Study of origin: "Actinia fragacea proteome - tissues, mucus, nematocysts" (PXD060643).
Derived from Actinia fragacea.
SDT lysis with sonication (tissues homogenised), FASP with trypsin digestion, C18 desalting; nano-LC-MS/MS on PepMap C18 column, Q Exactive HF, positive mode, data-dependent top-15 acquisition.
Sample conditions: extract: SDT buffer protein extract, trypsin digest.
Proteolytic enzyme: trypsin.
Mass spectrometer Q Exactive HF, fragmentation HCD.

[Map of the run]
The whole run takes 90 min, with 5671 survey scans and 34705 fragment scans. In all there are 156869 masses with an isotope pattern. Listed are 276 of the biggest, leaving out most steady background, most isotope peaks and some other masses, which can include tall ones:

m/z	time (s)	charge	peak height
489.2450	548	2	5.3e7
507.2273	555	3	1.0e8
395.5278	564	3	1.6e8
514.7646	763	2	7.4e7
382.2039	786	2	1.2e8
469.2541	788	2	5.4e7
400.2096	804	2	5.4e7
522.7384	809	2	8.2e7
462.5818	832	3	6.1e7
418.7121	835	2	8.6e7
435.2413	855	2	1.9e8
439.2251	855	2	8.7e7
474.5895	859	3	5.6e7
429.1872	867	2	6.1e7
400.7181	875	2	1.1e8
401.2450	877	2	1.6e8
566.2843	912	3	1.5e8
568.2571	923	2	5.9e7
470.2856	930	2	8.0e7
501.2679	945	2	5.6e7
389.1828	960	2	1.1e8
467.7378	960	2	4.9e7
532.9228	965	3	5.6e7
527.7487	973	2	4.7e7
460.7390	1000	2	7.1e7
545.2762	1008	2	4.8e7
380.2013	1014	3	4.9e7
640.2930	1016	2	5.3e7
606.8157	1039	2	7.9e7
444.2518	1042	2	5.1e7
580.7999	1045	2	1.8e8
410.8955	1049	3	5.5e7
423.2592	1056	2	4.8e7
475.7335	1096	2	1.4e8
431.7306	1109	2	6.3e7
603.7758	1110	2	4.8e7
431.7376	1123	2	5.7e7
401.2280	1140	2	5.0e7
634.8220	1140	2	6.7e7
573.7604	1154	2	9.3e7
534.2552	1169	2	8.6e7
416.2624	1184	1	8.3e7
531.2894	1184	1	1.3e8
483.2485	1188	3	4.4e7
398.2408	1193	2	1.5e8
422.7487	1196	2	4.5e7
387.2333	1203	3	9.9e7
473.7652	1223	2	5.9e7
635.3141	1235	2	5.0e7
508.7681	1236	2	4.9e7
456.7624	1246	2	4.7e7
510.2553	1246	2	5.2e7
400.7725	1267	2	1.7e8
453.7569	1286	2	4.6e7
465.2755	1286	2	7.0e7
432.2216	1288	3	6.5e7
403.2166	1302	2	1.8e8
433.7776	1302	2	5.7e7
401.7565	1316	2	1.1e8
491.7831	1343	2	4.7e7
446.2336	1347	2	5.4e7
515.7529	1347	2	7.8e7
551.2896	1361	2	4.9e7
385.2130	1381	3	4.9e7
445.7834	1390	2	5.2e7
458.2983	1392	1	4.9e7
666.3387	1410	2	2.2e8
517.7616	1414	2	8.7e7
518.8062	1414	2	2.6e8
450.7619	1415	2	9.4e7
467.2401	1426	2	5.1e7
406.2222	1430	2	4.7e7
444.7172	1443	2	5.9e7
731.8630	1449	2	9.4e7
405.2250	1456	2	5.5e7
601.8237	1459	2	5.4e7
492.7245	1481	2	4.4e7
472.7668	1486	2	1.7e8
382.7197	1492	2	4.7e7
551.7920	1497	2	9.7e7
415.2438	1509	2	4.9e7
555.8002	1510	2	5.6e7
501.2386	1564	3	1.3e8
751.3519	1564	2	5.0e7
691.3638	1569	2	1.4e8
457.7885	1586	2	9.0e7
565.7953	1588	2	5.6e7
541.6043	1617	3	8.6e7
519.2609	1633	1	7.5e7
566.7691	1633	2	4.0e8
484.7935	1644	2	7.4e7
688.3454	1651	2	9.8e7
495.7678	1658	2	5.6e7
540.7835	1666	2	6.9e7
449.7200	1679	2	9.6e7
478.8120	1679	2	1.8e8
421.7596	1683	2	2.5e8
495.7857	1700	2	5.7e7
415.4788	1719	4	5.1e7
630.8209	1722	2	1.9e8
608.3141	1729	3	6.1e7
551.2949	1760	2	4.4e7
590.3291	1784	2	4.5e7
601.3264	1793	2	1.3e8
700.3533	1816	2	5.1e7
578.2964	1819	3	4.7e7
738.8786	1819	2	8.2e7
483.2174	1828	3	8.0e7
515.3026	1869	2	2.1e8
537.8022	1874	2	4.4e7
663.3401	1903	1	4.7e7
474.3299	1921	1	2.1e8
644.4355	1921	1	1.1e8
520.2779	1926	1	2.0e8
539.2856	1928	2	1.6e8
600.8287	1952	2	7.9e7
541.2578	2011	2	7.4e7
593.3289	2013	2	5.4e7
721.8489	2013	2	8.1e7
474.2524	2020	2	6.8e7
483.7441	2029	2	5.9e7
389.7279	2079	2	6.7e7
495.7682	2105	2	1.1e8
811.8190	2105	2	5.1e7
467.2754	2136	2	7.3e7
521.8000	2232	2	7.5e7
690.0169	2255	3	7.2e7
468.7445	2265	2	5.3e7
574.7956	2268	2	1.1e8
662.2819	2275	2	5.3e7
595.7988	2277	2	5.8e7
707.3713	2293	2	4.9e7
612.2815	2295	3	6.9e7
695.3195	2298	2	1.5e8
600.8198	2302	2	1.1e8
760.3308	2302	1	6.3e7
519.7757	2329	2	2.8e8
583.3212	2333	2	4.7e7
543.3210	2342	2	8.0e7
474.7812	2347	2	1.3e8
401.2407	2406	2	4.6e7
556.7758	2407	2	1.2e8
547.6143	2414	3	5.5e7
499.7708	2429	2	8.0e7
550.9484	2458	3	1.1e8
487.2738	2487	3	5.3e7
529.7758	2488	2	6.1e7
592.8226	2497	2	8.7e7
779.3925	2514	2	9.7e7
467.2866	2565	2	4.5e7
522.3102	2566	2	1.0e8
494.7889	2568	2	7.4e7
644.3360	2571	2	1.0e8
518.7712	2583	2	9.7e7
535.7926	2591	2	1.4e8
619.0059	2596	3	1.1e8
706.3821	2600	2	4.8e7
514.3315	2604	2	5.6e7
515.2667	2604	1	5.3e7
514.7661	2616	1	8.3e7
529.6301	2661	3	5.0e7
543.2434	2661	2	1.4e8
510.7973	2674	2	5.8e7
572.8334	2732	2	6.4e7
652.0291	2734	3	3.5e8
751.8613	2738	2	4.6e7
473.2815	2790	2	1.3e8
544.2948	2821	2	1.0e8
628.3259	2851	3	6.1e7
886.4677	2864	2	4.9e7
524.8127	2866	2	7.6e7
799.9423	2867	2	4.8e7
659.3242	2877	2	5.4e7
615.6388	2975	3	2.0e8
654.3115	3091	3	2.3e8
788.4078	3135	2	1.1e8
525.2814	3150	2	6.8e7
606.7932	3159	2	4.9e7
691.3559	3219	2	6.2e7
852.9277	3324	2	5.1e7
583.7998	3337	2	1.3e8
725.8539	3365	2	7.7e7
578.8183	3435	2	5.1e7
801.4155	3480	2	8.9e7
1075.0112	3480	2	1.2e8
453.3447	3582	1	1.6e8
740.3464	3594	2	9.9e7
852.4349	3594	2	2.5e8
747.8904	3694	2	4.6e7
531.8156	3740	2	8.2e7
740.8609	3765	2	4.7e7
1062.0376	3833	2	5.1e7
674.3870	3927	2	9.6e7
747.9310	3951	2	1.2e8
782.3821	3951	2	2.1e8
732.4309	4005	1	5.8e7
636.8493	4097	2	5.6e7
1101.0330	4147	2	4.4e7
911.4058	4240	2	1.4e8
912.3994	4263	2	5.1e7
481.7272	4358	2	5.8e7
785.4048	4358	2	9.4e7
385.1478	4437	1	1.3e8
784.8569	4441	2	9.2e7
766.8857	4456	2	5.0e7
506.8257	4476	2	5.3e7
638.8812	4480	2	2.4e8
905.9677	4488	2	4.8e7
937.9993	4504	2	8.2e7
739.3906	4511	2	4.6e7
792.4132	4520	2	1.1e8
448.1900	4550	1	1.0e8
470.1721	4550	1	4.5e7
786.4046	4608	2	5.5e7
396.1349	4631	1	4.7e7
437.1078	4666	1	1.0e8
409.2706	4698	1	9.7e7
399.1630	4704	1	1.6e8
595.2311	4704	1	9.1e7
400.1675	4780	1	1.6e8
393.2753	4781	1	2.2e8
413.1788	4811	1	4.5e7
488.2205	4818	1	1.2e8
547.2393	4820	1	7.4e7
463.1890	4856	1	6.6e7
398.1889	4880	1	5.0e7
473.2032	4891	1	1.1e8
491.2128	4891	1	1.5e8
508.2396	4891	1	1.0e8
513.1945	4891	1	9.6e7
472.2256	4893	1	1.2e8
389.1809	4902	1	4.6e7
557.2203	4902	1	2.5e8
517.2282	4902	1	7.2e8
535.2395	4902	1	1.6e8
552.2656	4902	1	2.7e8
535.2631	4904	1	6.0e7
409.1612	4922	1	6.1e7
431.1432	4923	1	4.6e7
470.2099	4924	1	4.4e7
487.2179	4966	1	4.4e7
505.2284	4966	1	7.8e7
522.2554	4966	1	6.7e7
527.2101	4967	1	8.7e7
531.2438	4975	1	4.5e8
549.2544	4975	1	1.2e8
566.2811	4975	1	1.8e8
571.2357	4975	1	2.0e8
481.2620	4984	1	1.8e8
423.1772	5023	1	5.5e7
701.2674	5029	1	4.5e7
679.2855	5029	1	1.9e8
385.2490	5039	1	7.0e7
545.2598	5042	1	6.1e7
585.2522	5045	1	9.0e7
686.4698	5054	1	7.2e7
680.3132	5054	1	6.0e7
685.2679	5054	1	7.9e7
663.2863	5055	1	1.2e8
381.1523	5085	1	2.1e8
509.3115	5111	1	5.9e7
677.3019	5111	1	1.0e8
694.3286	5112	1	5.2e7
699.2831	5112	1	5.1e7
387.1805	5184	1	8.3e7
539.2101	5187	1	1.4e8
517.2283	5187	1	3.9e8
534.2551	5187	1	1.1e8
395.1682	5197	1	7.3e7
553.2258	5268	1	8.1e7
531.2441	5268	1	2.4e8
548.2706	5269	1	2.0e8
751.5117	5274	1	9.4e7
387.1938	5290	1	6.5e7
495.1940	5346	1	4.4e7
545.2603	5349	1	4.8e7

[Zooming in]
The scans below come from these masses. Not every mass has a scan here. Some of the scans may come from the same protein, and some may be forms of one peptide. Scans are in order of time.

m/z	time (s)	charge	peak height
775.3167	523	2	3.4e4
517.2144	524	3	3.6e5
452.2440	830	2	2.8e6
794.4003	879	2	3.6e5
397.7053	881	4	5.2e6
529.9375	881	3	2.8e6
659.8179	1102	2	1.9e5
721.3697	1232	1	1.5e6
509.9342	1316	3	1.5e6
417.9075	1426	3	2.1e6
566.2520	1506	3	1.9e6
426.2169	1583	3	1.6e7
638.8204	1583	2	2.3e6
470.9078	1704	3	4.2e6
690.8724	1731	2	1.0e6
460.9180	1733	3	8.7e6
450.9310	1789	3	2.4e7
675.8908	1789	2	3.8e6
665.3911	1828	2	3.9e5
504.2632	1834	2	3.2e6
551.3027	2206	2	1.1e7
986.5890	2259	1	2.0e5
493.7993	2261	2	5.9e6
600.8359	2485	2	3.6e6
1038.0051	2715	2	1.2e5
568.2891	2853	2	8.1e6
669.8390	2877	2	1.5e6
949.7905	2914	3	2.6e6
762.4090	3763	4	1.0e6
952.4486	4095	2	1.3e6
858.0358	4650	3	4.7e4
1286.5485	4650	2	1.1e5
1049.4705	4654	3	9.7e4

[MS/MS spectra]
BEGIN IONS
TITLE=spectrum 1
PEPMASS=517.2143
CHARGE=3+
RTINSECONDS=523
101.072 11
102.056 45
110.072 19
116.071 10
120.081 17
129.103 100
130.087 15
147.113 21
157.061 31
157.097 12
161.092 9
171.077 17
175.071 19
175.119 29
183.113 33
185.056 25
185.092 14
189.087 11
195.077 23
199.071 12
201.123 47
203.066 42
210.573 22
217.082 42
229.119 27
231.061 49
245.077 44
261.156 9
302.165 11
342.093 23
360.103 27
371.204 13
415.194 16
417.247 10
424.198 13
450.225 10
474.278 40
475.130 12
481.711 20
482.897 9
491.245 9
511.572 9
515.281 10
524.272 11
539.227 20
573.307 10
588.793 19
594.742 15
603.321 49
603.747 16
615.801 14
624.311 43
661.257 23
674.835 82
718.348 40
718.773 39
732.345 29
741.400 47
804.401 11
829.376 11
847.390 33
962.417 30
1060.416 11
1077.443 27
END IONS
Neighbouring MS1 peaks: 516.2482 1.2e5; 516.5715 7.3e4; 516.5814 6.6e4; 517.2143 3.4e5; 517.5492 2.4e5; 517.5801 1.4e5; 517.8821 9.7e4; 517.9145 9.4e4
Assignment: LDDEDDEDEGRNK - 99%
From: Filamin-A-like (LOC116305872, A0A6P8IWE9, Actinia tenebrosa)
Peak annotations: 129.103 (y1-H2O+), 603.321 (y5+), 201.123 (a2+), 102.056 (imm(E)), 718.348 (y6+), 474.278 (y4+), 718.773 (y12++), 847.390 (y7+), 962.417 (y8+), 229.119 (b2+), 1077.443 (y9+), 360.103 (int. DDE), 661.257 (y11++), 342.093 (int. DDE-H2O), 147.113 (y1+), 481.711 (y8++), 539.227 (y9++), 415.194 (y7-H2O++), 603.747 (y10++), 594.742 (y10-H2O++), 130.087 (y1-NH3+), 424.198 (y7++), 475.130 (int. DDED), 302.165 (y5++), 1060.416 (y9-NH3+), 829.376 (y7-H2O+), 261.156 (y2+)

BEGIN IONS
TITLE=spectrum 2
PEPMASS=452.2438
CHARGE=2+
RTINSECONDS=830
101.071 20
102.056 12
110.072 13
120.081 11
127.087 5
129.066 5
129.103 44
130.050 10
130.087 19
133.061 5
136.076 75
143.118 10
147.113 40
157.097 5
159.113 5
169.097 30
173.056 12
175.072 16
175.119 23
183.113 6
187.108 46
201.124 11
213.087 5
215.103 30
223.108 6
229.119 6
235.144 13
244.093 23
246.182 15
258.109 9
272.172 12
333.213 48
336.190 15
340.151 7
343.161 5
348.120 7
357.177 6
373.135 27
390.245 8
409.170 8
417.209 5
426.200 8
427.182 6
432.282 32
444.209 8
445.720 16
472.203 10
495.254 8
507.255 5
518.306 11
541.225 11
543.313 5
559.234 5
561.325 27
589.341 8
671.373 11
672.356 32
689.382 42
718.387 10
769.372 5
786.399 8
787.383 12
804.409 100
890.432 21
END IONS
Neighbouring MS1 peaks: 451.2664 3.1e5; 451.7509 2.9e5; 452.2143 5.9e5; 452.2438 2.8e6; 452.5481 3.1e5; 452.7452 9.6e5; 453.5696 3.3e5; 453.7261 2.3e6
Assignment: VDQEVSVK - 99%
From: Filamin-A-like (LOC116305872, A0A6P8IWE9, Actinia tenebrosa)
Peak annotations: 804.409 (y7+), 333.213 (y3+), 187.108 (a2+), 129.103 (y1-H2O+), 689.382 (y6+), 147.113 (y1+), 432.282 (y4+), 672.356 (y6-NH3+), 215.103 (b2+), 373.135 (int. DQE), 561.325 (y5+), 244.093 (int. DQ), 101.071 (imm(Q)), 130.087 (y1-NH3+), 246.182 (y2+), 336.190 (y6-H2O++), 787.383 (y7-NH3+), 102.056 (imm(E)), 671.373 (y6-H2O+), 201.124 (int. EV-CO), 472.203 (b4+), 258.109 (int. QE), 786.399 (y7-H2O+), 444.209 (a4+), 229.119 (int. EV), 357.177 (int. QEV), 543.313 (y5-H2O+), 343.161 (b3+)

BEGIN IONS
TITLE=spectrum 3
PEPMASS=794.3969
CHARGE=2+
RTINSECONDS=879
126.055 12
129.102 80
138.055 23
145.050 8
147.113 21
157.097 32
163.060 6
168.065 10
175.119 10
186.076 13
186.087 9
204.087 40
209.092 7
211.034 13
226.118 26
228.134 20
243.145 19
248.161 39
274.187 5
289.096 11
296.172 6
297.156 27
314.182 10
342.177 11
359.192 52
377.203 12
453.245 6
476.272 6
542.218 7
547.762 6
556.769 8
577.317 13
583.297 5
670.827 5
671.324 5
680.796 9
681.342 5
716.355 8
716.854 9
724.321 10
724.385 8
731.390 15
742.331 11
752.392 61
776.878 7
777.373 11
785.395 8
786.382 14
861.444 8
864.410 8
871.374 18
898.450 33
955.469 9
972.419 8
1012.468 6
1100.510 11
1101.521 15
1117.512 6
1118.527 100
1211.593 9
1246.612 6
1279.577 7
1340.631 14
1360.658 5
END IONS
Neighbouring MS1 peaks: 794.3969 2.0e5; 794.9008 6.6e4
Assignment: GVANKPC[+57.0215]HFTVETK - 90%
From: Filamin-A-like (LOC116305872, A0A6P8IWE9, Actinia tenebrosa)
Peak annotations: 1118.527 (y9+), 129.102 (a2+), 359.192 (y3-H2O+), 248.161 (y2+), 157.097 (b2+), 147.113 (y1+), 228.134 (b3+), 243.145 (int. NK), 1340.631 (b12+), 577.317 (y5+), 377.203 (y3+), 742.331 (int. PC[+57.0215]HFTV), 1100.510 (y9-H2O+), 342.177 (b4+), 314.182 (a4+), 716.854 (y12++ isotope), 1211.593 (b11+), 186.087 (int. AN), 861.444 (y7+), 716.355 (y12++), 724.385 (y6+), 864.410 (b8+), 785.395 (precursor-H2O++), 556.769 (b10++), 542.218 (int. PC[+57.0215]HF), 547.762 (b10-H2O++), 1246.612 (y10+), 476.272 (y4+), 453.245 (b5-NH3+), 671.324 (b12++ isotope), 670.827 (b12++), 1360.658 (y11+)

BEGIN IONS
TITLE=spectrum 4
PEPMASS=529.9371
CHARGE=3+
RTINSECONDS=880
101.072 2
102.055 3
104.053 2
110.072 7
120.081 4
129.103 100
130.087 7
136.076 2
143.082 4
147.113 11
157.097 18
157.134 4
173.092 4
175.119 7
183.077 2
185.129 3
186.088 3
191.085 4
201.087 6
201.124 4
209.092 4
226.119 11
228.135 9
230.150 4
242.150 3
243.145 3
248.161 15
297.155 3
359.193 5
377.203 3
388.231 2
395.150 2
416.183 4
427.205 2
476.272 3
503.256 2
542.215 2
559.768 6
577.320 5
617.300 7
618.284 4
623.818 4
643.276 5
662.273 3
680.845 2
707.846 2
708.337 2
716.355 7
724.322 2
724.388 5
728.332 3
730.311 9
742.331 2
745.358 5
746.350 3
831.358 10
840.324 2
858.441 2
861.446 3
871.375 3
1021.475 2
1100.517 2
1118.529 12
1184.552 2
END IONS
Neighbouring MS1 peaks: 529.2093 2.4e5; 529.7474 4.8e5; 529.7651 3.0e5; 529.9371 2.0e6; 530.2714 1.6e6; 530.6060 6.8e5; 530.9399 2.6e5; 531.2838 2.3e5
Same neutral mass as scan 3, in a different charge state and at about the same time. The peaks in common include scan 3's y2+, y3+, y4+, y5+, y6+, y7+, y9+ and y12++.
Assignment: GVANKPC[+57.0215]HFTVETK - 99%
From: Filamin-A-like (LOC116305872, A0A6P8IWE9, Actinia tenebrosa)
Peak annotations: 129.103 (a2+), 157.097 (b2+), 248.161 (y2+), 1118.529 (y9+), 147.113 (y1+), 228.135 (b3+), 716.355 (y12++), 130.087 (y1-NH3+), 110.072 (imm(H)), 559.768 (y9++), 577.320 (y5+), 359.193 (y3-H2O+), 724.388 (y6+), 120.081 (imm(F)), 230.150 (y2-H2O+), 623.818 (y10++), 201.124 (int. TV), 186.088 (int. AN), 861.446 (y7+), 243.145 (int. NK), 476.272 (y4+), 377.203 (y3+), 102.055 (imm(E)), 1100.517 (y9-H2O+), 742.331 (int. PC[+57.0215]HFTV), 707.846 (y12-NH3++), 680.845 (y11++), 395.150 (int. PC[+57.0215]H), 1021.475 (y8+), 542.215 (int. PC[+57.0215]HF)

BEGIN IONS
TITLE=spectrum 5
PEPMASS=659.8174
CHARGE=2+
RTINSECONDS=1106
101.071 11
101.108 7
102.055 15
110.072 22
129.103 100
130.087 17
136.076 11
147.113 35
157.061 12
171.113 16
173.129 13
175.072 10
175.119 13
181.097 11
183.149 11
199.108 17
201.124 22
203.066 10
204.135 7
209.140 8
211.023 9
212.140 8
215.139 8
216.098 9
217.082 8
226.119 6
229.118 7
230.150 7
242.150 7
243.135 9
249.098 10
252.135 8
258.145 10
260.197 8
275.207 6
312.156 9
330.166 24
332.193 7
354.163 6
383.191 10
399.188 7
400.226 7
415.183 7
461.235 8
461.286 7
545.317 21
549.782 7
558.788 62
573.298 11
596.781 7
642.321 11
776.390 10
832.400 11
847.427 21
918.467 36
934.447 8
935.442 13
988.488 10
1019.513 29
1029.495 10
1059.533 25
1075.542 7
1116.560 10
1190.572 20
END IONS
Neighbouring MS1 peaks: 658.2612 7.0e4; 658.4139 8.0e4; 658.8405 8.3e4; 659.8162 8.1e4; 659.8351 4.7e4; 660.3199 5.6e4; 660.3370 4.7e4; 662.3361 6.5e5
Assignment: SDPTAADAEWKK - 99%
From: Filamin-A-like (LOC116305872, A0A6P8IWE9, Actinia tenebrosa)
Peak annotations: 129.103 (y1-H2O+), 558.788 (y10++), 918.467 (y8+), 147.113 (y1+), 1019.513 (y9+), 847.427 (y7+), 130.087 (y1-NH3+), 102.055 (imm(E)), 573.298 (y4-NH3+), 1116.560 (y10+), 203.066 (b2+), 776.390 (y6+), 175.072 (a2+), 101.108 (imm(K)), 461.286 (y3+), 549.782 (y10-H2O++), 275.207 (y2+)

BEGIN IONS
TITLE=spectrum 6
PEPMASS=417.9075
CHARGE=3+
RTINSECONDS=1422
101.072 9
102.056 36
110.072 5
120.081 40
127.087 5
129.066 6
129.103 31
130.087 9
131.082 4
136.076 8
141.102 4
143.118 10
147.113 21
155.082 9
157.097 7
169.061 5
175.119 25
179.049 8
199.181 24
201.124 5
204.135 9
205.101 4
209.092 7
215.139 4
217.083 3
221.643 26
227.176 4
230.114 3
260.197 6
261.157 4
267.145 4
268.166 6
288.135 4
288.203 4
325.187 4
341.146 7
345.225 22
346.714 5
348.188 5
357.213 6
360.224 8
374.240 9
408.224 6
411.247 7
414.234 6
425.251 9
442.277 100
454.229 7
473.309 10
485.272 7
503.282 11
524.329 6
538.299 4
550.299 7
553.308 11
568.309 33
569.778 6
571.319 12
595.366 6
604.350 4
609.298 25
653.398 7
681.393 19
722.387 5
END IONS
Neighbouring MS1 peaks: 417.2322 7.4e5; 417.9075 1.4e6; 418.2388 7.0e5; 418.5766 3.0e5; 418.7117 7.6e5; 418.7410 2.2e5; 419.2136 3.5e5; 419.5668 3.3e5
Assignment: KVEGPGIEPGIR - 99%
From: Filamin-A-like (LOC116305872, A0A6P8IWE9, Actinia tenebrosa)
Peak annotations: 442.277 (y4+), 102.056 (imm(E)), 568.309 (b6+), 221.643 (y4++), 175.119 (y1+), 345.225 (y3+), 681.393 (b7+), 571.319 (y5+), 553.308 (y5-H2O+), 425.251 (y4-NH3+), 341.146 (int. EGPG), 550.299 (b6-H2O+), 653.398 (a7+), 357.213 (b3+), 268.166 (int. PGI), 414.234 (b4+), 288.203 (y2+), 325.187 (int. GPGI)

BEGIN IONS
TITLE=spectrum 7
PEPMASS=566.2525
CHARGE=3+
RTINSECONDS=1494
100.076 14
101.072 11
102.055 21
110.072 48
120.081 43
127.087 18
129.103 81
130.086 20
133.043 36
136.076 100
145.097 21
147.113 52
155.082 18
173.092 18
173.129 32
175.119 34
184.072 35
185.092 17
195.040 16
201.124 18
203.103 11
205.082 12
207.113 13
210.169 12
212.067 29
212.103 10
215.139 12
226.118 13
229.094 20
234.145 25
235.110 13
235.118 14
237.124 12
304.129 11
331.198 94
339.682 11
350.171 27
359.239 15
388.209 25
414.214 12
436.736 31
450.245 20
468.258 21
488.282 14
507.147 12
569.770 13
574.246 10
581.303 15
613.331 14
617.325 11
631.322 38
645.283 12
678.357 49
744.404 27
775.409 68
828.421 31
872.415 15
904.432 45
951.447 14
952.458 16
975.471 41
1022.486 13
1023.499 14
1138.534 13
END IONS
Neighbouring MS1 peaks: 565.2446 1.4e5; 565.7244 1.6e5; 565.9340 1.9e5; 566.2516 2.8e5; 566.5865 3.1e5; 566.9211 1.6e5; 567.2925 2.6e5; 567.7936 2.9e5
Assignment: NNGDGTYAC[+71.0371]VYHPSK - 75%
From: Filamin-A-like (LOC116305872, A0A6P8IWE9, Actinia tenebrosa), if the peptide is right
Peak annotations: 136.076 (imm(Y)), 331.198 (y3+), 129.103 (y1-H2O+), 147.113 (y1+), 110.072 (imm(H)), 904.432 (y7+), 975.471 (y8+), 631.322 (y5+), 212.067 (b2-NH3+), 234.145 (y2+), 468.258 (y4+), 229.094 (b2+), 450.245 (y4-H2O+), 130.086 (y1-NH3+), 1138.534 (y9+), 226.118 (y4-NH3++), 569.770 (y9++), 574.246 (int. C[+71.0371]VYH)

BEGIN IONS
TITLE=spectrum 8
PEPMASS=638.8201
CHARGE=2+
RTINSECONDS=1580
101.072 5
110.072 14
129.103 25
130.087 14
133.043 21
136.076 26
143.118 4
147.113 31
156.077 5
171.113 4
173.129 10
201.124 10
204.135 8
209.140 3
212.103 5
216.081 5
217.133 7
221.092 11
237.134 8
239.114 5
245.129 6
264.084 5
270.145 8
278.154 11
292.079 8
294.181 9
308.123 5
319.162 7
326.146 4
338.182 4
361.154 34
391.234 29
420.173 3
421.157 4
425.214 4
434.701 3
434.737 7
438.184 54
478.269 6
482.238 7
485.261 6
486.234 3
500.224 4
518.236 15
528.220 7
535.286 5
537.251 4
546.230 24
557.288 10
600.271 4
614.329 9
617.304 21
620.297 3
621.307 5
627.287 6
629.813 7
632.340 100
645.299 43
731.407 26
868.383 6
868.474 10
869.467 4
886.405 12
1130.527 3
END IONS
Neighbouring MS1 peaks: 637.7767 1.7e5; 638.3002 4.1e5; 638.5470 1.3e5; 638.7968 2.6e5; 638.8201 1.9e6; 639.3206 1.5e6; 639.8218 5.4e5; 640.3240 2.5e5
Assignment: YGSTHVPGSPFK - 99%
From: Filamin-A-like (LOC116305872, A0A6P8IWE9, Actinia tenebrosa)
Peak annotations: 632.340 (y6+), 645.299 (b6+), 147.113 (y1+), 391.234 (y3+), 731.407 (y7+), 136.076 (imm(Y)), 129.103 (y1-H2O+), 546.230 (b5+), 617.304 (a6+), 518.236 (a5+), 130.087 (y1-NH3+), 110.072 (imm(H)), 886.405 (b9+), 221.092 (b2+), 557.288 (y11++), 868.474 (y8+), 614.329 (y6-H2O+), 294.181 (y2+), 237.134 (int. HV), 629.813 (precursor-H2O++), 434.737 (y8++), 217.133 (int. PF-CO), 528.220 (b5-H2O+), 627.287 (b6-H2O+), 245.129 (int. PF), 485.261 (y9++), 478.269 (y4+), 239.114 (int. TH), 308.123 (b3+), 535.286 (y5+), 326.146 (int. STH), 338.182 (int. THV), 425.214 (int. STHV), 434.701 (b9-H2O++), 486.234 (int. PGSPF), 1130.527 (b11+), 209.140 (int. HV-CO)

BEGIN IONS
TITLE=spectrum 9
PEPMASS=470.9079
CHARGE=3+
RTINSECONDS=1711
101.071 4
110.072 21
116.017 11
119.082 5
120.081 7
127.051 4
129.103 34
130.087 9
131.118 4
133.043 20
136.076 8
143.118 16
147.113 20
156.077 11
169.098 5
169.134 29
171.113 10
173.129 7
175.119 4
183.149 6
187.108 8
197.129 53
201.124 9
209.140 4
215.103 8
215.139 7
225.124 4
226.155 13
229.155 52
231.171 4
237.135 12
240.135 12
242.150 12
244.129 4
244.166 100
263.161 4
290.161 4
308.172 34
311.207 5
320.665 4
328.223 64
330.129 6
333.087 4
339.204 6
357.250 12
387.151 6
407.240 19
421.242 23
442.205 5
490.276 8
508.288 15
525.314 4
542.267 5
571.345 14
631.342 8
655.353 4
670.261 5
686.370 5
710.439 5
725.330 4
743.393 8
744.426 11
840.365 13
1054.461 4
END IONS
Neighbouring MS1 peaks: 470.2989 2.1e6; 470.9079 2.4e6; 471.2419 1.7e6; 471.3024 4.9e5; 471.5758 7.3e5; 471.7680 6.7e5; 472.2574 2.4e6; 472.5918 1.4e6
Assignment: AVHVTC[+57.0215]GDVDIPK - 99%
From: Filamin-A-like (LOC116305872, A0A6P8IWE9, Actinia tenebrosa)
Peak annotations: 244.166 (y2+), 129.103 (y1-H2O+), 308.172 (b3+), 110.072 (imm(H)), 147.113 (y1+), 133.043 (imm(C(cam))), 407.240 (b4+), 143.118 (a2+), 508.288 (b5+), 571.345 (y5+), 226.155 (y2-H2O+), 840.365 (b8+), 357.250 (y3+), 171.113 (b2+), 130.087 (y1-NH3+), 743.393 (y7+), 490.276 (b5-H2O+), 330.129 (int. DVD), 387.151 (int. GDVD), 686.370 (y6+), 333.087 (int. C[+57.0215]GD), 290.161 (b3-H2O+), 1054.461 (b10+)

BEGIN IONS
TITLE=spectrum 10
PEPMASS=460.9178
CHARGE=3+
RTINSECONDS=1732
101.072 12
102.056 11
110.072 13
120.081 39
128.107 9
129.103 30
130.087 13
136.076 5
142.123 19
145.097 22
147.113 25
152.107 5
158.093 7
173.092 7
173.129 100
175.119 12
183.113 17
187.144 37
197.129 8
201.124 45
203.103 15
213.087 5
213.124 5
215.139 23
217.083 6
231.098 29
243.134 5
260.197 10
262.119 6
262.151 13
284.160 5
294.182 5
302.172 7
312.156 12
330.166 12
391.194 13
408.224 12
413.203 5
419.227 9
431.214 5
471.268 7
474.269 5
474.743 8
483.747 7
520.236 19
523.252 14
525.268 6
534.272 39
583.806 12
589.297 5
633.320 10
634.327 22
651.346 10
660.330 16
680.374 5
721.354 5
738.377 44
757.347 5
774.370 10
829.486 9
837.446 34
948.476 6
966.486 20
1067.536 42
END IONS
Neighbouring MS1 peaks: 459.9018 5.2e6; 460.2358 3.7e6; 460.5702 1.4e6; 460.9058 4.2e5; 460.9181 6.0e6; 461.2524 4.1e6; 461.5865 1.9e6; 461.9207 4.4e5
Assignment: ITVTEVSKDNFK - 99%
From: Filamin-A-like (LOC116305872, A0A6P8IWE9, Actinia tenebrosa)
Peak annotations: 173.129 (int. TV-CO), 201.124 (int. TV), 738.377 (y6+), 1067.536 (y9+), 120.081 (imm(F)), 534.272 (y9++), 187.144 (a2+), 837.446 (y7+), 129.103 (y1-H2O+), 231.098 (int. TE), 147.113 (y1+), 215.139 (b2+), 634.327 (y11++), 966.486 (y8+), 183.113 (int. TV-H2O), 203.103 (int. TE-CO), 523.252 (y4+), 130.087 (y1-NH3+), 391.194 (y3-NH3+), 583.806 (y10++), 330.166 (int. VTE), 408.224 (y3+), 312.156 (int. VTE-H2O), 102.056 (imm(E)), 651.346 (y5+), 419.227 (y7++), 197.129 (b2-H2O+), 474.743 (y8-H2O++), 483.747 (y8++), 302.172 (int. TVT), 525.268 (y9-H2O++), 262.119 (int. NF), 948.476 (y8-H2O+), 431.214 (int. TVTE), 294.182 (y2+), 284.160 (int. TVT-H2O), 213.087 (int. TE-H2O), 721.354 (y6-NH3+)

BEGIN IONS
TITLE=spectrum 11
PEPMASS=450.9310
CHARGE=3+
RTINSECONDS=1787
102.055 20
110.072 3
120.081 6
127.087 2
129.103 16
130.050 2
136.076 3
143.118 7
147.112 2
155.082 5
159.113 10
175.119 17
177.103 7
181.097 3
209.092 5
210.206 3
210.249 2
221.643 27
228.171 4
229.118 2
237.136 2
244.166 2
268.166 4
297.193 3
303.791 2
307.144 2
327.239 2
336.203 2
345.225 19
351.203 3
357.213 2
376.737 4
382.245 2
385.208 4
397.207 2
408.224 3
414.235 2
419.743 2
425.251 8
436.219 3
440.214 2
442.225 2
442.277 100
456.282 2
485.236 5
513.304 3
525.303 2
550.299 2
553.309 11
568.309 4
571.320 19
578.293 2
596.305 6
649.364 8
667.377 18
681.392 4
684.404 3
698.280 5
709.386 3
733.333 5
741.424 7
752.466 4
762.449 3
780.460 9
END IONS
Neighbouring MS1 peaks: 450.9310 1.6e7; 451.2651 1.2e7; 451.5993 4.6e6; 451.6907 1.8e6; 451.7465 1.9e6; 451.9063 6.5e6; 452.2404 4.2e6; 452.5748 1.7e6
Compared with scan 6, the neutral mass is about 99.07 Da heavier. The peaks in common include scan 6's y1+, y3+, y4+, y4++ and y5+. Moved by the same mass: scan 6's b3+ to 456.282 (b4+ here), b4+ to 513.304 (b5+ here), b6+ to 667.377 (b7+ here), b7+ to 780.460 (b8+ here).
Assignment: VKVEGPGIEPGIR - 99%
From: Filamin-A-like (LOC116305872, A0A6P8IWE9, Actinia tenebrosa)
Peak annotations: 442.277 (y4+), 221.643 (y4++), 102.055 (imm(E)), 571.320 (y5+), 345.225 (y3+), 667.377 (b7+), 175.119 (y1+), 553.309 (y5-H2O+), 780.460 (b8+), 425.251 (y4-NH3+), 649.364 (b7-H2O+), 741.424 (y7+), 155.082 (int. GP), 268.166 (int. PGI), 752.466 (a8+), 228.171 (b2+), 684.404 (y6+), 762.449 (b8-H2O+), 513.304 (b5+), 456.282 (b4+), 414.235 (int. KVEG), 397.207 (int. PGIE), 419.743 (y8++), 327.239 (b3+), 127.087 (int. GP-CO), 357.213 (int. KVE), 229.118 (int. VE)

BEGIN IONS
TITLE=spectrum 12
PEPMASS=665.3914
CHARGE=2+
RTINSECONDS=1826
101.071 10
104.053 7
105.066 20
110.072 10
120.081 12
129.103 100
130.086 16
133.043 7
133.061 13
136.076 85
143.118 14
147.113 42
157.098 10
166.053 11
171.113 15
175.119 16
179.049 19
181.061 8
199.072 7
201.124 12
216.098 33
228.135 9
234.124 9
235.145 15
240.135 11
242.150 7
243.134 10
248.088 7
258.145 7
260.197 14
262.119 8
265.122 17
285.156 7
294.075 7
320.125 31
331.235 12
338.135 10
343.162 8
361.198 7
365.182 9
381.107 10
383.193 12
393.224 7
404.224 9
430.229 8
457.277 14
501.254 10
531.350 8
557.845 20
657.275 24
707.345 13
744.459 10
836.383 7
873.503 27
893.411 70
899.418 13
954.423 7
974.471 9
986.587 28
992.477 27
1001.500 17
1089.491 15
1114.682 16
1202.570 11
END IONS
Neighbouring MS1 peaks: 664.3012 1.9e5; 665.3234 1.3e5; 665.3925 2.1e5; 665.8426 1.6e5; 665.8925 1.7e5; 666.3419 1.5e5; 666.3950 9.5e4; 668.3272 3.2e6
Assignment: SQKIENVSIALK - 99%
From: Filamin-A-like (LOC116305872, A0A6P8IWE9, Actinia tenebrosa)
Peak annotations: 129.103 (y1-H2O+), 147.113 (y1+), 216.098 (b2+), 986.587 (y9+), 873.503 (y8+), 557.845 (y10++), 130.086 (y1-NH3+), 1114.682 (y10+), 457.277 (b4+), 260.197 (y2+), 331.235 (y3+), 101.071 (imm(Q)), 744.459 (y7+), 531.350 (y5+), 343.162 (int. ENV), 199.072 (b2-NH3+)

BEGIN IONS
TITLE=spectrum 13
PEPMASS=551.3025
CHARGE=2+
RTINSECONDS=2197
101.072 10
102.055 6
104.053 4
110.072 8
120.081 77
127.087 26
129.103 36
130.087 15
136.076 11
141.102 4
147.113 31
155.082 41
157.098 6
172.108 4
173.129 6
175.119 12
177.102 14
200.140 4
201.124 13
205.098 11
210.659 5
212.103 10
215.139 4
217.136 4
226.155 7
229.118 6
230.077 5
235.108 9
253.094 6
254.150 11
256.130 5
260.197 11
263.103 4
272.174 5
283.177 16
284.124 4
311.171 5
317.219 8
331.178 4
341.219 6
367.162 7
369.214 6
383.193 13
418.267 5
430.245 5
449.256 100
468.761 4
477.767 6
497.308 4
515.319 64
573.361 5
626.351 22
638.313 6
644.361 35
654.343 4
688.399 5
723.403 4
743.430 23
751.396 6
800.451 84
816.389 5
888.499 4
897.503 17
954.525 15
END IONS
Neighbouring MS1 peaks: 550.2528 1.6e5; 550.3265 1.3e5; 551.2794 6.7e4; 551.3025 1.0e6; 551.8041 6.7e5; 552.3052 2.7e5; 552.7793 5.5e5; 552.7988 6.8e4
Assignment: FGPGVEPTGLK - 99%
From: Filamin-A-like (LOC116305872, A0A6P8IWE9, Actinia tenebrosa)
Peak annotations: 449.256 (y9++), 800.451 (y8+), 120.081 (imm(F)), 515.319 (y5+), 155.082 (int. GP), 129.103 (y1-H2O+), 644.361 (y6+), 147.113 (y1+), 127.087 (int. GP-CO), 743.430 (y7+), 626.351 (y6-H2O+), 897.503 (y9+), 130.087 (y1-NH3+), 954.525 (y10+), 177.102 (a2+), 201.124 (int. VE-CO), 383.193 (int. PGVE), 260.197 (y2+), 254.150 (int. PGV), 205.098 (b2+), 212.103 (int. GPG), 317.219 (y3+), 477.767 (y10++), 369.214 (int. PTGL), 102.055 (imm(E)), 229.118 (int. VE), 157.098 (int. GV), 311.171 (int. GPGV), 418.267 (y4+), 256.130 (int. PTG), 497.308 (y5-H2O+), 468.761 (y10-H2O++)

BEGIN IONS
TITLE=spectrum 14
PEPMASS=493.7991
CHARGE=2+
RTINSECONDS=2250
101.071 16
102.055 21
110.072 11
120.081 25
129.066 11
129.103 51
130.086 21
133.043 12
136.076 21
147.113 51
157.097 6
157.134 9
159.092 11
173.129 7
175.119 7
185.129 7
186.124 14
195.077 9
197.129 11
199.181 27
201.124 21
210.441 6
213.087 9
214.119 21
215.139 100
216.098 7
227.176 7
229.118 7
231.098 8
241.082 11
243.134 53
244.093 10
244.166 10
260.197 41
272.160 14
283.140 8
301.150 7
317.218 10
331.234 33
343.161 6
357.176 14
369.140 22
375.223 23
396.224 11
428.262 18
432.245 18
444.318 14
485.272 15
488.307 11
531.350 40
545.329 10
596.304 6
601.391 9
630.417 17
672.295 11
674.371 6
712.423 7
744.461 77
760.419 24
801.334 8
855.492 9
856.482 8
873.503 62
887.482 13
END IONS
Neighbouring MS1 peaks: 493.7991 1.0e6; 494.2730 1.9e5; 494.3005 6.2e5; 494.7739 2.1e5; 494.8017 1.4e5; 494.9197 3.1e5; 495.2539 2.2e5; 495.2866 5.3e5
Compared with scan 12, the neutral mass is about 343.18 Da lighter. Recurring here: that scan's y1+, y2+, y3+, y5+, y7+ and y8+.
Assignment: IENVSIALK - 99%
From: Filamin-A-like (LOC116305872, A0A6P8IWE9, Actinia tenebrosa)
Peak annotations: 215.139 (a2+), 744.461 (y7+), 873.503 (y8+), 243.134 (b2+), 129.103 (y1-H2O+), 147.113 (y1+), 260.197 (y2+), 531.350 (y5+), 331.234 (y3+), 201.124 (int. SI), 130.086 (y1-NH3+), 214.119 (int. NV), 102.055 (imm(E)), 630.417 (y6+), 444.318 (y4+), 357.176 (b3+), 186.124 (int. NV-CO), 272.160 (int. SIA), 244.093 (int. EN), 157.134 (int. IA-CO), 855.492 (y8-H2O+), 283.140 (int. NVS-H2O), 856.482 (y8-NH3+), 173.129 (int. SI-CO), 216.098 (int. EN-CO), 301.150 (int. NVS), 185.129 (int. IA), 343.161 (int. ENV)

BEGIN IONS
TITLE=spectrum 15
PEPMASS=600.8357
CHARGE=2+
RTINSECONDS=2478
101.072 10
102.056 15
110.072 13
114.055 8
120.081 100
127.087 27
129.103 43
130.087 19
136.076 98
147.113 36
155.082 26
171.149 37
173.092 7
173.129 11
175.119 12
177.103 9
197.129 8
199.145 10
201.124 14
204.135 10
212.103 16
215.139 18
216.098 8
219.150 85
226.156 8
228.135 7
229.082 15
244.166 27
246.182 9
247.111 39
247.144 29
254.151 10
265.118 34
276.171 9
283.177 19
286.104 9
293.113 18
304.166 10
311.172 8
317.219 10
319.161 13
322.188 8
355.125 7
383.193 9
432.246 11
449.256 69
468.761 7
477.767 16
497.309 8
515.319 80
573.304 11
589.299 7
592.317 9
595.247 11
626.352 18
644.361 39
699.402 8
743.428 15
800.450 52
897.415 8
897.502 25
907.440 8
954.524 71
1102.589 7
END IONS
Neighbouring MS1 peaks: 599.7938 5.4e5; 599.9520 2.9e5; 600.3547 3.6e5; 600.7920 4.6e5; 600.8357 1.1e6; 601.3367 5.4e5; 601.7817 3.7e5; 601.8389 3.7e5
Compared with scan 13, the neutral mass is about 99.07 Da heavier. Shared peaks include that scan's y5+, y6+, y7+, y8+, y9+, y9++, y10+ and y10++. Shifted by that mass: that scan's b2+ to 304.166 (b3+ here).
Assignment: VFGPGVEPTGLK - 99%
From: Filamin-A-like (LOC116305872, A0A6P8IWE9, Actinia tenebrosa)
Peak annotations: 120.081 (imm(F)), 219.150 (a2+), 515.319 (y5+), 954.524 (y10+), 449.256 (y9++), 800.450 (y8+), 129.103 (y1-H2O+), 644.361 (y6+), 147.113 (y1+), 247.144 (b2+), 127.087 (int. GP-CO), 155.082 (int. GP), 897.502 (y9+), 130.087 (y1-NH3+), 626.352 (y6-H2O+), 212.103 (int. GPG), 477.767 (y10++), 102.056 (imm(E)), 743.428 (y7+), 304.166 (b3+), 317.219 (y3+), 254.151 (int. PGV), 592.317 (precursor-NH3++), 383.193 (int. PGVE), 276.171 (a3+), 497.309 (y5-H2O+), 311.172 (int. GPGV), 468.761 (y10-H2O++)

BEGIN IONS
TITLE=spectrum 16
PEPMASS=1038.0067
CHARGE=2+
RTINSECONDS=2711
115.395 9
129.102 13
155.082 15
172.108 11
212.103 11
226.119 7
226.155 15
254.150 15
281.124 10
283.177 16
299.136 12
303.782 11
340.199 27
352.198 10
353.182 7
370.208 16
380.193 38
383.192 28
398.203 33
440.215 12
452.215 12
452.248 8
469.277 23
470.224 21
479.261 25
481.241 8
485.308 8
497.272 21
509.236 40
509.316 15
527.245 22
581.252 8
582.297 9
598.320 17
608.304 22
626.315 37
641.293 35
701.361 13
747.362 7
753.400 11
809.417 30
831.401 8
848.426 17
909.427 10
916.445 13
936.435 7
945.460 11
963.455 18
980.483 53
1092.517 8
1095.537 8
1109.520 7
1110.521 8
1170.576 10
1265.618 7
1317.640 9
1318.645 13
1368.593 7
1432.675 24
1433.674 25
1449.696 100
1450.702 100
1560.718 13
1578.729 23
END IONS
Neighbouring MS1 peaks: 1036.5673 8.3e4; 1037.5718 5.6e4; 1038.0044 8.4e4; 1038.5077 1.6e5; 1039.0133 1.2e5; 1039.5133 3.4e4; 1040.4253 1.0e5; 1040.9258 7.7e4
Assignment: VSGPGVEPSGVEPNKPTYFN - 90%
From: Filamin-A-like (LOC116305872, A0A6P8IWE9, Actinia tenebrosa)
Peak annotations: 1450.702 (y13+ isotope), 1449.696 (y13+), 980.483 (y8+), 509.236 (int. PTYF), 380.193 (b5-H2O+), 626.315 (b7+), 641.293 (y5+), 398.203 (b5+), 383.192 (int. PGVE), 340.199 (int. PNK), 479.261 (b6-H2O+), 1433.674 (y13-NH3+ isotope), 1432.675 (y13-NH3+), 469.277 (a6+), 1578.729 (y14+), 608.304 (b7-H2O+), 470.224 (int. PSGVE), 497.272 (b6+), 963.455 (y8-NH3+), 598.320 (a7+), 370.208 (a5+), 226.155 (int. KP), 155.082 (int. GP), 254.150 (int. PGV), 1560.718 (y14-H2O+), 701.361 (int. PNKPTY), 916.445 (y17++), 440.215 (int. VEPN), 299.136 (int. SGPG), 212.103 (int. PN), 1110.521 (y9+ isotope), 1095.537 (b12+), 1109.520 (y9+), 936.435 (y18-NH3++), 226.119 (b3-H2O+), 1265.618 (y11+)

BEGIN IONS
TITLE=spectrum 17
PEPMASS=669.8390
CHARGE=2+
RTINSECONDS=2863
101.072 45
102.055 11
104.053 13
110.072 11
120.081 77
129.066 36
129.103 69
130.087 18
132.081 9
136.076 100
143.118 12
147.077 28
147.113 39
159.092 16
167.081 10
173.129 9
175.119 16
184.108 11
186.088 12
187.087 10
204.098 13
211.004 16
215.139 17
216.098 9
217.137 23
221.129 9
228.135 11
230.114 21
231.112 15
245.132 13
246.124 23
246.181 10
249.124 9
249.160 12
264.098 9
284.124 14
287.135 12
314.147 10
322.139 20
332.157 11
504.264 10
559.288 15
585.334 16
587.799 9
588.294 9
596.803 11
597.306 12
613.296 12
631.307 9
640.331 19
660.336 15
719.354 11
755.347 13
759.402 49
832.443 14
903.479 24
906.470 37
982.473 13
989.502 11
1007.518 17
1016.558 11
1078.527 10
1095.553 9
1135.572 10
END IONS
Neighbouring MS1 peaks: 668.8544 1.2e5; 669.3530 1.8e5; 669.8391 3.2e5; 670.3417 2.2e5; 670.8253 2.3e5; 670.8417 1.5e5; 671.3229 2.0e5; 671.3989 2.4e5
Assignment: KPADFTVFTQGAG - 99%
From: Filamin-A-like (LOC116305872, A0A6P8IWE9, Actinia tenebrosa)
Peak annotations: 120.081 (imm(F)), 759.402 (b7+), 101.072 (imm(Q)), 906.470 (b8+), 129.066 (y2-H2O+), 147.077 (y2+), 1007.518 (b9+), 660.336 (b6+), 559.288 (b5+), 284.124 (int. PAD), 204.098 (y3+), 186.088 (y3-H2O+), 287.135 (int. TQG), 597.306 (b11++ isotope), 332.157 (y4+), 596.803 (b11++), 989.502 (b9-H2O+), 504.264 (b9++), 314.147 (y4-H2O+), 1135.572 (b10+), 631.307 (int. PADFTV), 588.294 (b11-NH3++), 587.799 (b11-H2O++)

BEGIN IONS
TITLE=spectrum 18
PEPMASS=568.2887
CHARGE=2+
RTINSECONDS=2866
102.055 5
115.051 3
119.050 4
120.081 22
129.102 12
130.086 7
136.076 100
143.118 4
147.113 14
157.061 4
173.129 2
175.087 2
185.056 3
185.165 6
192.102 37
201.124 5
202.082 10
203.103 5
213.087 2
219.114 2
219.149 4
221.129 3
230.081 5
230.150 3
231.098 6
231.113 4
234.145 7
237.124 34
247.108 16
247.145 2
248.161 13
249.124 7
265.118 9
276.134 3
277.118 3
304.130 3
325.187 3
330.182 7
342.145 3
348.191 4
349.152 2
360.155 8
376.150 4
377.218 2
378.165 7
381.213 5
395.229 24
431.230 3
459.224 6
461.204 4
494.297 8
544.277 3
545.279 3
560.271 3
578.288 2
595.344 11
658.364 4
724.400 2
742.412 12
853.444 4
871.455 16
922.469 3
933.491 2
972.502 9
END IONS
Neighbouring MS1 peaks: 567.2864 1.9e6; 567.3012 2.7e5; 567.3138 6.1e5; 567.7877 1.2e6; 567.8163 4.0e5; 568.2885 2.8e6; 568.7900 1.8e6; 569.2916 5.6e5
Assignment: unidentified

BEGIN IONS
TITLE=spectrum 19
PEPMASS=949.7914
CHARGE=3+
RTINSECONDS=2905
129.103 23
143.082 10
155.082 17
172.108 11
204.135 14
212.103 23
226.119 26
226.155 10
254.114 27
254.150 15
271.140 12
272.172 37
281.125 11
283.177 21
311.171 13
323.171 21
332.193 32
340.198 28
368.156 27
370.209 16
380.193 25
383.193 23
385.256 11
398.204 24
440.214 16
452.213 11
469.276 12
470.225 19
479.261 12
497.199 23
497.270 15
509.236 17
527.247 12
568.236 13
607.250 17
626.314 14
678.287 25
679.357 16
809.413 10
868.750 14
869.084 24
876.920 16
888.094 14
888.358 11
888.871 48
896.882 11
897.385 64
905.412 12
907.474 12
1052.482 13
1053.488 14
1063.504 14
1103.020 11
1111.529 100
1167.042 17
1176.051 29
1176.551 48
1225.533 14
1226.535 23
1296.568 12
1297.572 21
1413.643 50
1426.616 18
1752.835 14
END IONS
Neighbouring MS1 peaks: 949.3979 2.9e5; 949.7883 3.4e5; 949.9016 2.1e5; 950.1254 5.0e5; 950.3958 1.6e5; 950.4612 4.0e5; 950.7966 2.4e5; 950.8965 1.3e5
Against scan 16, this peptide measures about 772.35 Da heavier. The peaks in common include that scan's b5+, b6+ and b7+. Shifted by that mass: that scan's y5+ to 1413.643 (y13+ here), y8+ to 1752.835 (y16+ here).
Assignment: VSGPGVEPSGVEPNKPTYFNIAC[+57.0215]DGAGK - 90%
From: Filamin-A-like (LOC116305872, A0A6P8IWE9, Actinia tenebrosa)
Peak annotations: 1111.529 (y21++), 1413.643 (y13+), 1176.551 (y22++ isotope), 332.193 (y4+), 1176.051 (y22++), 340.198 (int. PNK), 226.119 (b3-H2O+), 678.287 (y7+), 380.193 (b5-H2O+), 869.084 (y25+++ isotope), 398.204 (b5+), 212.103 (int. GPG), 129.103 (y1-H2O+), 383.193 (int. PGVE), 323.171 (b4-H2O+), 470.225 (int. PSGVE), 607.250 (y6+), 1167.042 (y22-H2O++), 509.236 (int. PTYF), 440.214 (int. VEPN), 876.920 (y16++), 370.209 (a5+), 497.270 (b6+), 254.150 (int. PGV), 626.314 (b7+), 204.135 (y2+), 1053.488 (y10+ isotope), 868.750 (y25+++), 1752.835 (y16+), 311.171 (int. GPGV), 1052.482 (y10+), 905.412 (y9+), 479.261 (b6-H2O+), 469.276 (a6+), 1103.020 (y21-NH3++)

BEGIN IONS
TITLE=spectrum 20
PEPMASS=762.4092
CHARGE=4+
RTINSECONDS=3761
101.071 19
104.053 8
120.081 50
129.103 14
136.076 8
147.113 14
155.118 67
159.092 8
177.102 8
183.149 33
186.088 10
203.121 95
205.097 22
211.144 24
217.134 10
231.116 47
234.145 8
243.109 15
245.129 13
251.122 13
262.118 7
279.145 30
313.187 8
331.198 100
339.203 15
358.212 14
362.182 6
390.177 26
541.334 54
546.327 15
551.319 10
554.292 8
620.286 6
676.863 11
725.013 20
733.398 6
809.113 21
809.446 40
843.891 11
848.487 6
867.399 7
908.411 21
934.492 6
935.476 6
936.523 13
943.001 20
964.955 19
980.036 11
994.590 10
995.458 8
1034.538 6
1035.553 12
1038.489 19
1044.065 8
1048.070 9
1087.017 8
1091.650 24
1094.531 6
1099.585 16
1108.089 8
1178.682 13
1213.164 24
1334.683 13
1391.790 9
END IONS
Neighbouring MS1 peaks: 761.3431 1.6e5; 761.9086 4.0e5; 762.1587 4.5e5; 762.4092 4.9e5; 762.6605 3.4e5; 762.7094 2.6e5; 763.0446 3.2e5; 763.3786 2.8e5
Assignment: VMFGGQPIQQSPFHVNVSPPKIDPIPSK as its M+2 isotope - 99%
From: Filamin-A-like (LOC116305872, A0A6P8IWE9, Actinia tenebrosa)
Peak annotations: 331.198 (y3+), 203.121 (a2+), 541.334 (y5+), 120.081 (imm(F)), 231.116 (b2+), 809.446 (y22+++ isotope), 183.149 (int. PI-CO), 390.177 (int. FGGQ), 1213.164 (y22++), 1091.650 (y10+), 211.144 (int. PI), 205.097 (int. FG), 809.113 (y22+++), 101.071 (imm(Q)), 1099.585 (y20-NH3++), 339.203 (int. QPI), 546.327 (y10++), 243.109 (int. GGQ), 147.113 (y1+), 129.103 (y1-H2O+), 245.129 (int. PF), 1178.682 (y11+), 936.523 (y17++), 1035.553 (y19-NH3++), 980.036 (y18++), 551.319 (int. PPKID), 994.590 (y9+), 186.088 (int. GQ), 217.134 (int. PF-CO), 1391.790 (y13+), 1108.089 (y20++), 177.102 (int. FG-CO), 234.145 (y2+), 313.187 (y3-H2O+), 104.053 (imm(M)), 1044.065 (y19++), 554.292 (int. PIQQS), 262.118 (int. FGG), 620.286 (b6+)

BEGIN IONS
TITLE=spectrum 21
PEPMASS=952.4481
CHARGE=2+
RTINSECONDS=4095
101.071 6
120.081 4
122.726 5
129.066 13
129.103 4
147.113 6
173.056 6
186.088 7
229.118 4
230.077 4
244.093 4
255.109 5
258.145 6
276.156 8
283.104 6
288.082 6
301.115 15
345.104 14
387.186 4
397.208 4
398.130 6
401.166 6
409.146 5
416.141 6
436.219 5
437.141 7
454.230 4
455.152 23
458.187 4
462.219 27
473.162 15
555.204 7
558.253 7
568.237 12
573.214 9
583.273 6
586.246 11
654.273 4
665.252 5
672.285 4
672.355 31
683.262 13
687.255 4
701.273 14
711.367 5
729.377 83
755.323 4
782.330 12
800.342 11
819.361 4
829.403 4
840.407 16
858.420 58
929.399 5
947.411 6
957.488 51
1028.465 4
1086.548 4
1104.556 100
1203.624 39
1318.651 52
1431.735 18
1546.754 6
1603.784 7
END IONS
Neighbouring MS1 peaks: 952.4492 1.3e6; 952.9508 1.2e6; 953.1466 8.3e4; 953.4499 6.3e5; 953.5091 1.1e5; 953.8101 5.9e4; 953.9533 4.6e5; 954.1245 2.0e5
Assignment: GAGDGDLDVFVEGPLGEEK - 99%
From: Filamin-A-like (LOC116305872, A0A6P8IWE9, Actinia tenebrosa)
Peak annotations: 1104.556 (y10+), 729.377 (y7+), 858.420 (y8+), 1318.651 (y12+), 957.488 (y9+), 1203.624 (y11+), 672.355 (y6+), 462.219 (y4+), 455.152 (b6-H2O+), 1431.735 (y13+), 840.407 (y8-H2O+), 301.115 (b4+), 473.162 (b6+), 701.273 (b8+), 345.104 (int. GDGD), 683.262 (b8-H2O+), 129.066 (b2+), 782.330 (b9-H2O+), 568.237 (b7-H2O+), 586.246 (b7+), 800.342 (b9+), 276.156 (y2+), 186.088 (b3+), 1603.784 (y15+), 558.253 (a7+), 401.166 (int. DGDL), 101.071 (a2+), 283.104 (b4-H2O+), 947.411 (b10+), 147.113 (y1+), 173.056 (int. GD), 1546.754 (y14+), 288.082 (int. DGD), 258.145 (y2-H2O+), 711.367 (y7-H2O+), 929.399 (b10-H2O+), 397.208 (int. EGPL), 1028.465 (b11-H2O+), 230.077 (int. GDG), 244.093 (int. AGD), 387.186 (y3-H2O+), 1086.548 (y10-H2O+), 229.118 (int. DL), 129.103 (y1-H2O+), 120.081 (imm(F))

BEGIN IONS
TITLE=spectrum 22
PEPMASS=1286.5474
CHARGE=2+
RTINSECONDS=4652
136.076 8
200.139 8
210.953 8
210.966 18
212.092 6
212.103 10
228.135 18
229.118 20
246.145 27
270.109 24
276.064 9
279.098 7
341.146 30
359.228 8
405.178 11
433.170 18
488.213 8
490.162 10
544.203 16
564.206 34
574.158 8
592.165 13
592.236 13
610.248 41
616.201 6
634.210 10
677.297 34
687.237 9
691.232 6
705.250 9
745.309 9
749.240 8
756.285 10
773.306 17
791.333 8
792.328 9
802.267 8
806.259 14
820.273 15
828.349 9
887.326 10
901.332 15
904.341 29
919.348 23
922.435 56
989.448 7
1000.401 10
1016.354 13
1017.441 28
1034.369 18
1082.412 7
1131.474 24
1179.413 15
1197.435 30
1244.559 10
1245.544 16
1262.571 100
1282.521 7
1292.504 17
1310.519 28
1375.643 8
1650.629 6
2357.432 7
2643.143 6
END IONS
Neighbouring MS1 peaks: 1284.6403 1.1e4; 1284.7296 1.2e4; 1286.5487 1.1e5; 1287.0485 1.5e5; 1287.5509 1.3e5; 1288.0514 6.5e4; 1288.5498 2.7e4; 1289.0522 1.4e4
Assignment: DLGDGSC[+57.0215]DVDYIPNEPGDYMINI - 90%
From: Filamin-A-like (LOC116305872, A0A6P8IWE9, Actinia tenebrosa)
Peak annotations: 1262.571 (y11+), 922.435 (y8+), 610.248 (int. PNEPGD), 677.297 (int. PGDYMI), 1197.435 (b11+), 341.146 (int. PNE), 1310.519 (b12+), 246.145 (y2+), 270.109 (int. PGD), 919.348 (b9+), 229.118 (b2+), 433.170 (int. PGDY), 228.135 (y2-H2O+), 1034.369 (b10+), 1292.504 (b12-H2O+), 1245.544 (y11-NH3+), 901.332 (b9-H2O+), 820.273 (b8+), 1179.413 (b11-H2O+), 1016.354 (b10-H2O+), 212.103 (int. PN), 1244.559 (y11-H2O+), 490.162 (int. C[+57.0215]DVD), 705.250 (b7+), 276.064 (int. C[+57.0215]D), 687.237 (b7-H2O+), 136.076 (imm(Y)), 802.267 (b8-H2O+), 359.228 (y3+), 1375.643 (y12+), 1282.521 (a12+), 279.098 (int. DY)

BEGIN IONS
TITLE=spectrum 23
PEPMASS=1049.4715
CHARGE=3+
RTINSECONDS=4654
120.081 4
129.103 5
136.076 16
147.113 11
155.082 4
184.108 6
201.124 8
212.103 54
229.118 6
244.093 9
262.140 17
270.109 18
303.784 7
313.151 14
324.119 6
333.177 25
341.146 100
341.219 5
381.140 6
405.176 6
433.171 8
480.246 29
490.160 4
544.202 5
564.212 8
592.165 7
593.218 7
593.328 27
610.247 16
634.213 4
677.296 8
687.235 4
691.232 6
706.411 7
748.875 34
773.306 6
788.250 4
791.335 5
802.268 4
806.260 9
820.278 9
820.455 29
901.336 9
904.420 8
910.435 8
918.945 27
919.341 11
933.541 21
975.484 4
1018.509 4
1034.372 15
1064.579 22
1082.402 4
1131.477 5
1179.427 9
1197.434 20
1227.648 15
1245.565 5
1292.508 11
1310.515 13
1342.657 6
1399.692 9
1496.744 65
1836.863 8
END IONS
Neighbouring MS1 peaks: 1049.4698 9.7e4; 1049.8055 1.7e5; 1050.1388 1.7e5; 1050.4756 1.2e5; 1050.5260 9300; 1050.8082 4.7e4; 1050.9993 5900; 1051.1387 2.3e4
Compared with scan 22, the neutral mass is about 574.31 Da heavier. Recurring here: scan 22's b2+, b8+, b9+, b10+, b11+ and b12+. Shifted by that mass: scan 22's y2+ to 820.455 (y7+ here), y3+ to 933.541 (y8+ here), y8+ to 1496.744 (y13+ here).
Assignment: DLGDGSC[+57.0215]DVDYIPNEPGDYMINILFADK - 99%
From: Filamin-A-like (LOC116305872, A0A6P8IWE9, Actinia tenebrosa)
Peak annotations: 341.146 (int. PNE), 1496.744 (y13+), 212.103 (int. PN), 748.875 (y13++), 820.455 (y7+), 480.246 (y4+), 593.328 (y5+), 918.945 (y16++), 333.177 (y3+), 1064.579 (y9+), 933.541 (y8+), 1197.434 (b11+), 270.109 (int. PGD), 262.140 (y2+), 136.076 (imm(Y)), 610.247 (int. PNEPGD), 1034.372 (b10+), 1227.648 (y10+), 1310.515 (b12+), 1292.508 (b12-H2O+), 147.113 (y1+), 919.341 (b9+), 901.336 (b9-H2O+), 1179.427 (b11-H2O+), 244.093 (int. NE), 820.278 (b8+), 1399.692 (y12+), 677.296 (int. PGDYMI), 201.124 (a2+), 910.435 (y16-NH3++), 564.212 (int. PGDYM), 433.171 (int. PGDY), 706.411 (y6+), 229.118 (b2+), 184.108 (int. PN-CO), 1342.657 (y11+), 341.219 (int. INI), 129.103 (y1-H2O+), 975.484 (y17++), 120.081 (imm(F)), 687.235 (b7-H2O+), 802.268 (b8-H2O+), 490.160 (int. C[+57.0215]DVD), 155.082 (int. PG)

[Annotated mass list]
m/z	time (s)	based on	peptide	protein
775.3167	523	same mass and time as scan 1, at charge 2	LDDEDDEDEGRNK	Filamin-A-like (A0A6P8IWE9)
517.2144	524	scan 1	LDDEDDEDEGRNK	Filamin-A-like (A0A6P8IWE9)
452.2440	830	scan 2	VDQEVSVK	Filamin-A-like (A0A6P8IWE9)
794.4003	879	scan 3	GVANKPC[+57.0215]HFTVETK	Filamin-A-like (A0A6P8IWE9)
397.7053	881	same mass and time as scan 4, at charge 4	GVANKPC[+57.0215]HFTVETK	Filamin-A-like (A0A6P8IWE9)
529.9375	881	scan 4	GVANKPC[+57.0215]HFTVETK	Filamin-A-like (A0A6P8IWE9)
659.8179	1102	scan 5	SDPTAADAEWKK	Filamin-A-like (A0A6P8IWE9)
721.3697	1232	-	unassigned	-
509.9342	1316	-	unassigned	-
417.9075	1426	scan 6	KVEGPGIEPGIR	Filamin-A-like (A0A6P8IWE9)
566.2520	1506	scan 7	NNGDGTYAC[+71.0371]VYHPSK (uncertain)	Filamin-A-like (A0A6P8IWE9), if the peptide is right
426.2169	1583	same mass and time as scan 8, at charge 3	YGSTHVPGSPFK	Filamin-A-like (A0A6P8IWE9)
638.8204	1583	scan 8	YGSTHVPGSPFK	Filamin-A-like (A0A6P8IWE9)
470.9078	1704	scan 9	AVHVTC[+57.0215]GDVDIPK	Filamin-A-like (A0A6P8IWE9)
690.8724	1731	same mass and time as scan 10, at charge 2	ITVTEVSKDNFK	Filamin-A-like (A0A6P8IWE9)
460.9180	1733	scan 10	ITVTEVSKDNFK	Filamin-A-like (A0A6P8IWE9)
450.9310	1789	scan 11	VKVEGPGIEPGIR	Filamin-A-like (A0A6P8IWE9)
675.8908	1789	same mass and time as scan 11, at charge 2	VKVEGPGIEPGIR	Filamin-A-like (A0A6P8IWE9)
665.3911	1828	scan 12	SQKIENVSIALK	Filamin-A-like (A0A6P8IWE9)
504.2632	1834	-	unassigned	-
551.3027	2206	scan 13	FGPGVEPTGLK	Filamin-A-like (A0A6P8IWE9)
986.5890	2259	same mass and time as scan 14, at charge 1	IENVSIALK	Filamin-A-like (A0A6P8IWE9)
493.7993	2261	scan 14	IENVSIALK	Filamin-A-like (A0A6P8IWE9)
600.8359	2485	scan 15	VFGPGVEPTGLK	Filamin-A-like (A0A6P8IWE9)
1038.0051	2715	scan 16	VSGPGVEPSGVEPNKPTYFN	Filamin-A-like (A0A6P8IWE9)
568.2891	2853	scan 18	unassigned	-
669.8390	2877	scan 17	KPADFTVFTQGAG	Filamin-A-like (A0A6P8IWE9)
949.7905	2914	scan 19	VSGPGVEPSGVEPNKPTYFNIAC[+57.0215]DGAGK	Filamin-A-like (A0A6P8IWE9)
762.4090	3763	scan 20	VMFGGQPIQQSPFHVNVSPPKIDPIPSK as its M+2 isotope	Filamin-A-like (A0A6P8IWE9)
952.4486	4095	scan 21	GAGDGDLDVFVEGPLGEEK	Filamin-A-like (A0A6P8IWE9)
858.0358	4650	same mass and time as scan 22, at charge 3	DLGDGSC[+57.0215]DVDYIPNEPGDYMINI	Filamin-A-like (A0A6P8IWE9)
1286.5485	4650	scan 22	DLGDGSC[+57.0215]DVDYIPNEPGDYMINI	Filamin-A-like (A0A6P8IWE9)
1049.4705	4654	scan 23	DLGDGSC[+57.0215]DVDYIPNEPGDYMINILFADK	Filamin-A-like (A0A6P8IWE9)

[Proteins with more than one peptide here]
- Scans 1, 2, 3, 4, 5, 6, 8, 9, 10, 11, 12, 13, 14, 15, 16, 17, 19, 20, 21, 22 and 23: 20 peptides of Filamin-A-like (LOC116305872, A0A6P8IWE9, Actinia tenebrosa). These scans cover residues 14-25, 82-93, 136-148, 285-297, 311-318, 439-466, 469-480, 493-511, 573-586, 628-640, 798-825, 845-857, 918-929, 943-970 and 990-1001 of its 2923 residues. Scan 7 may belong here too.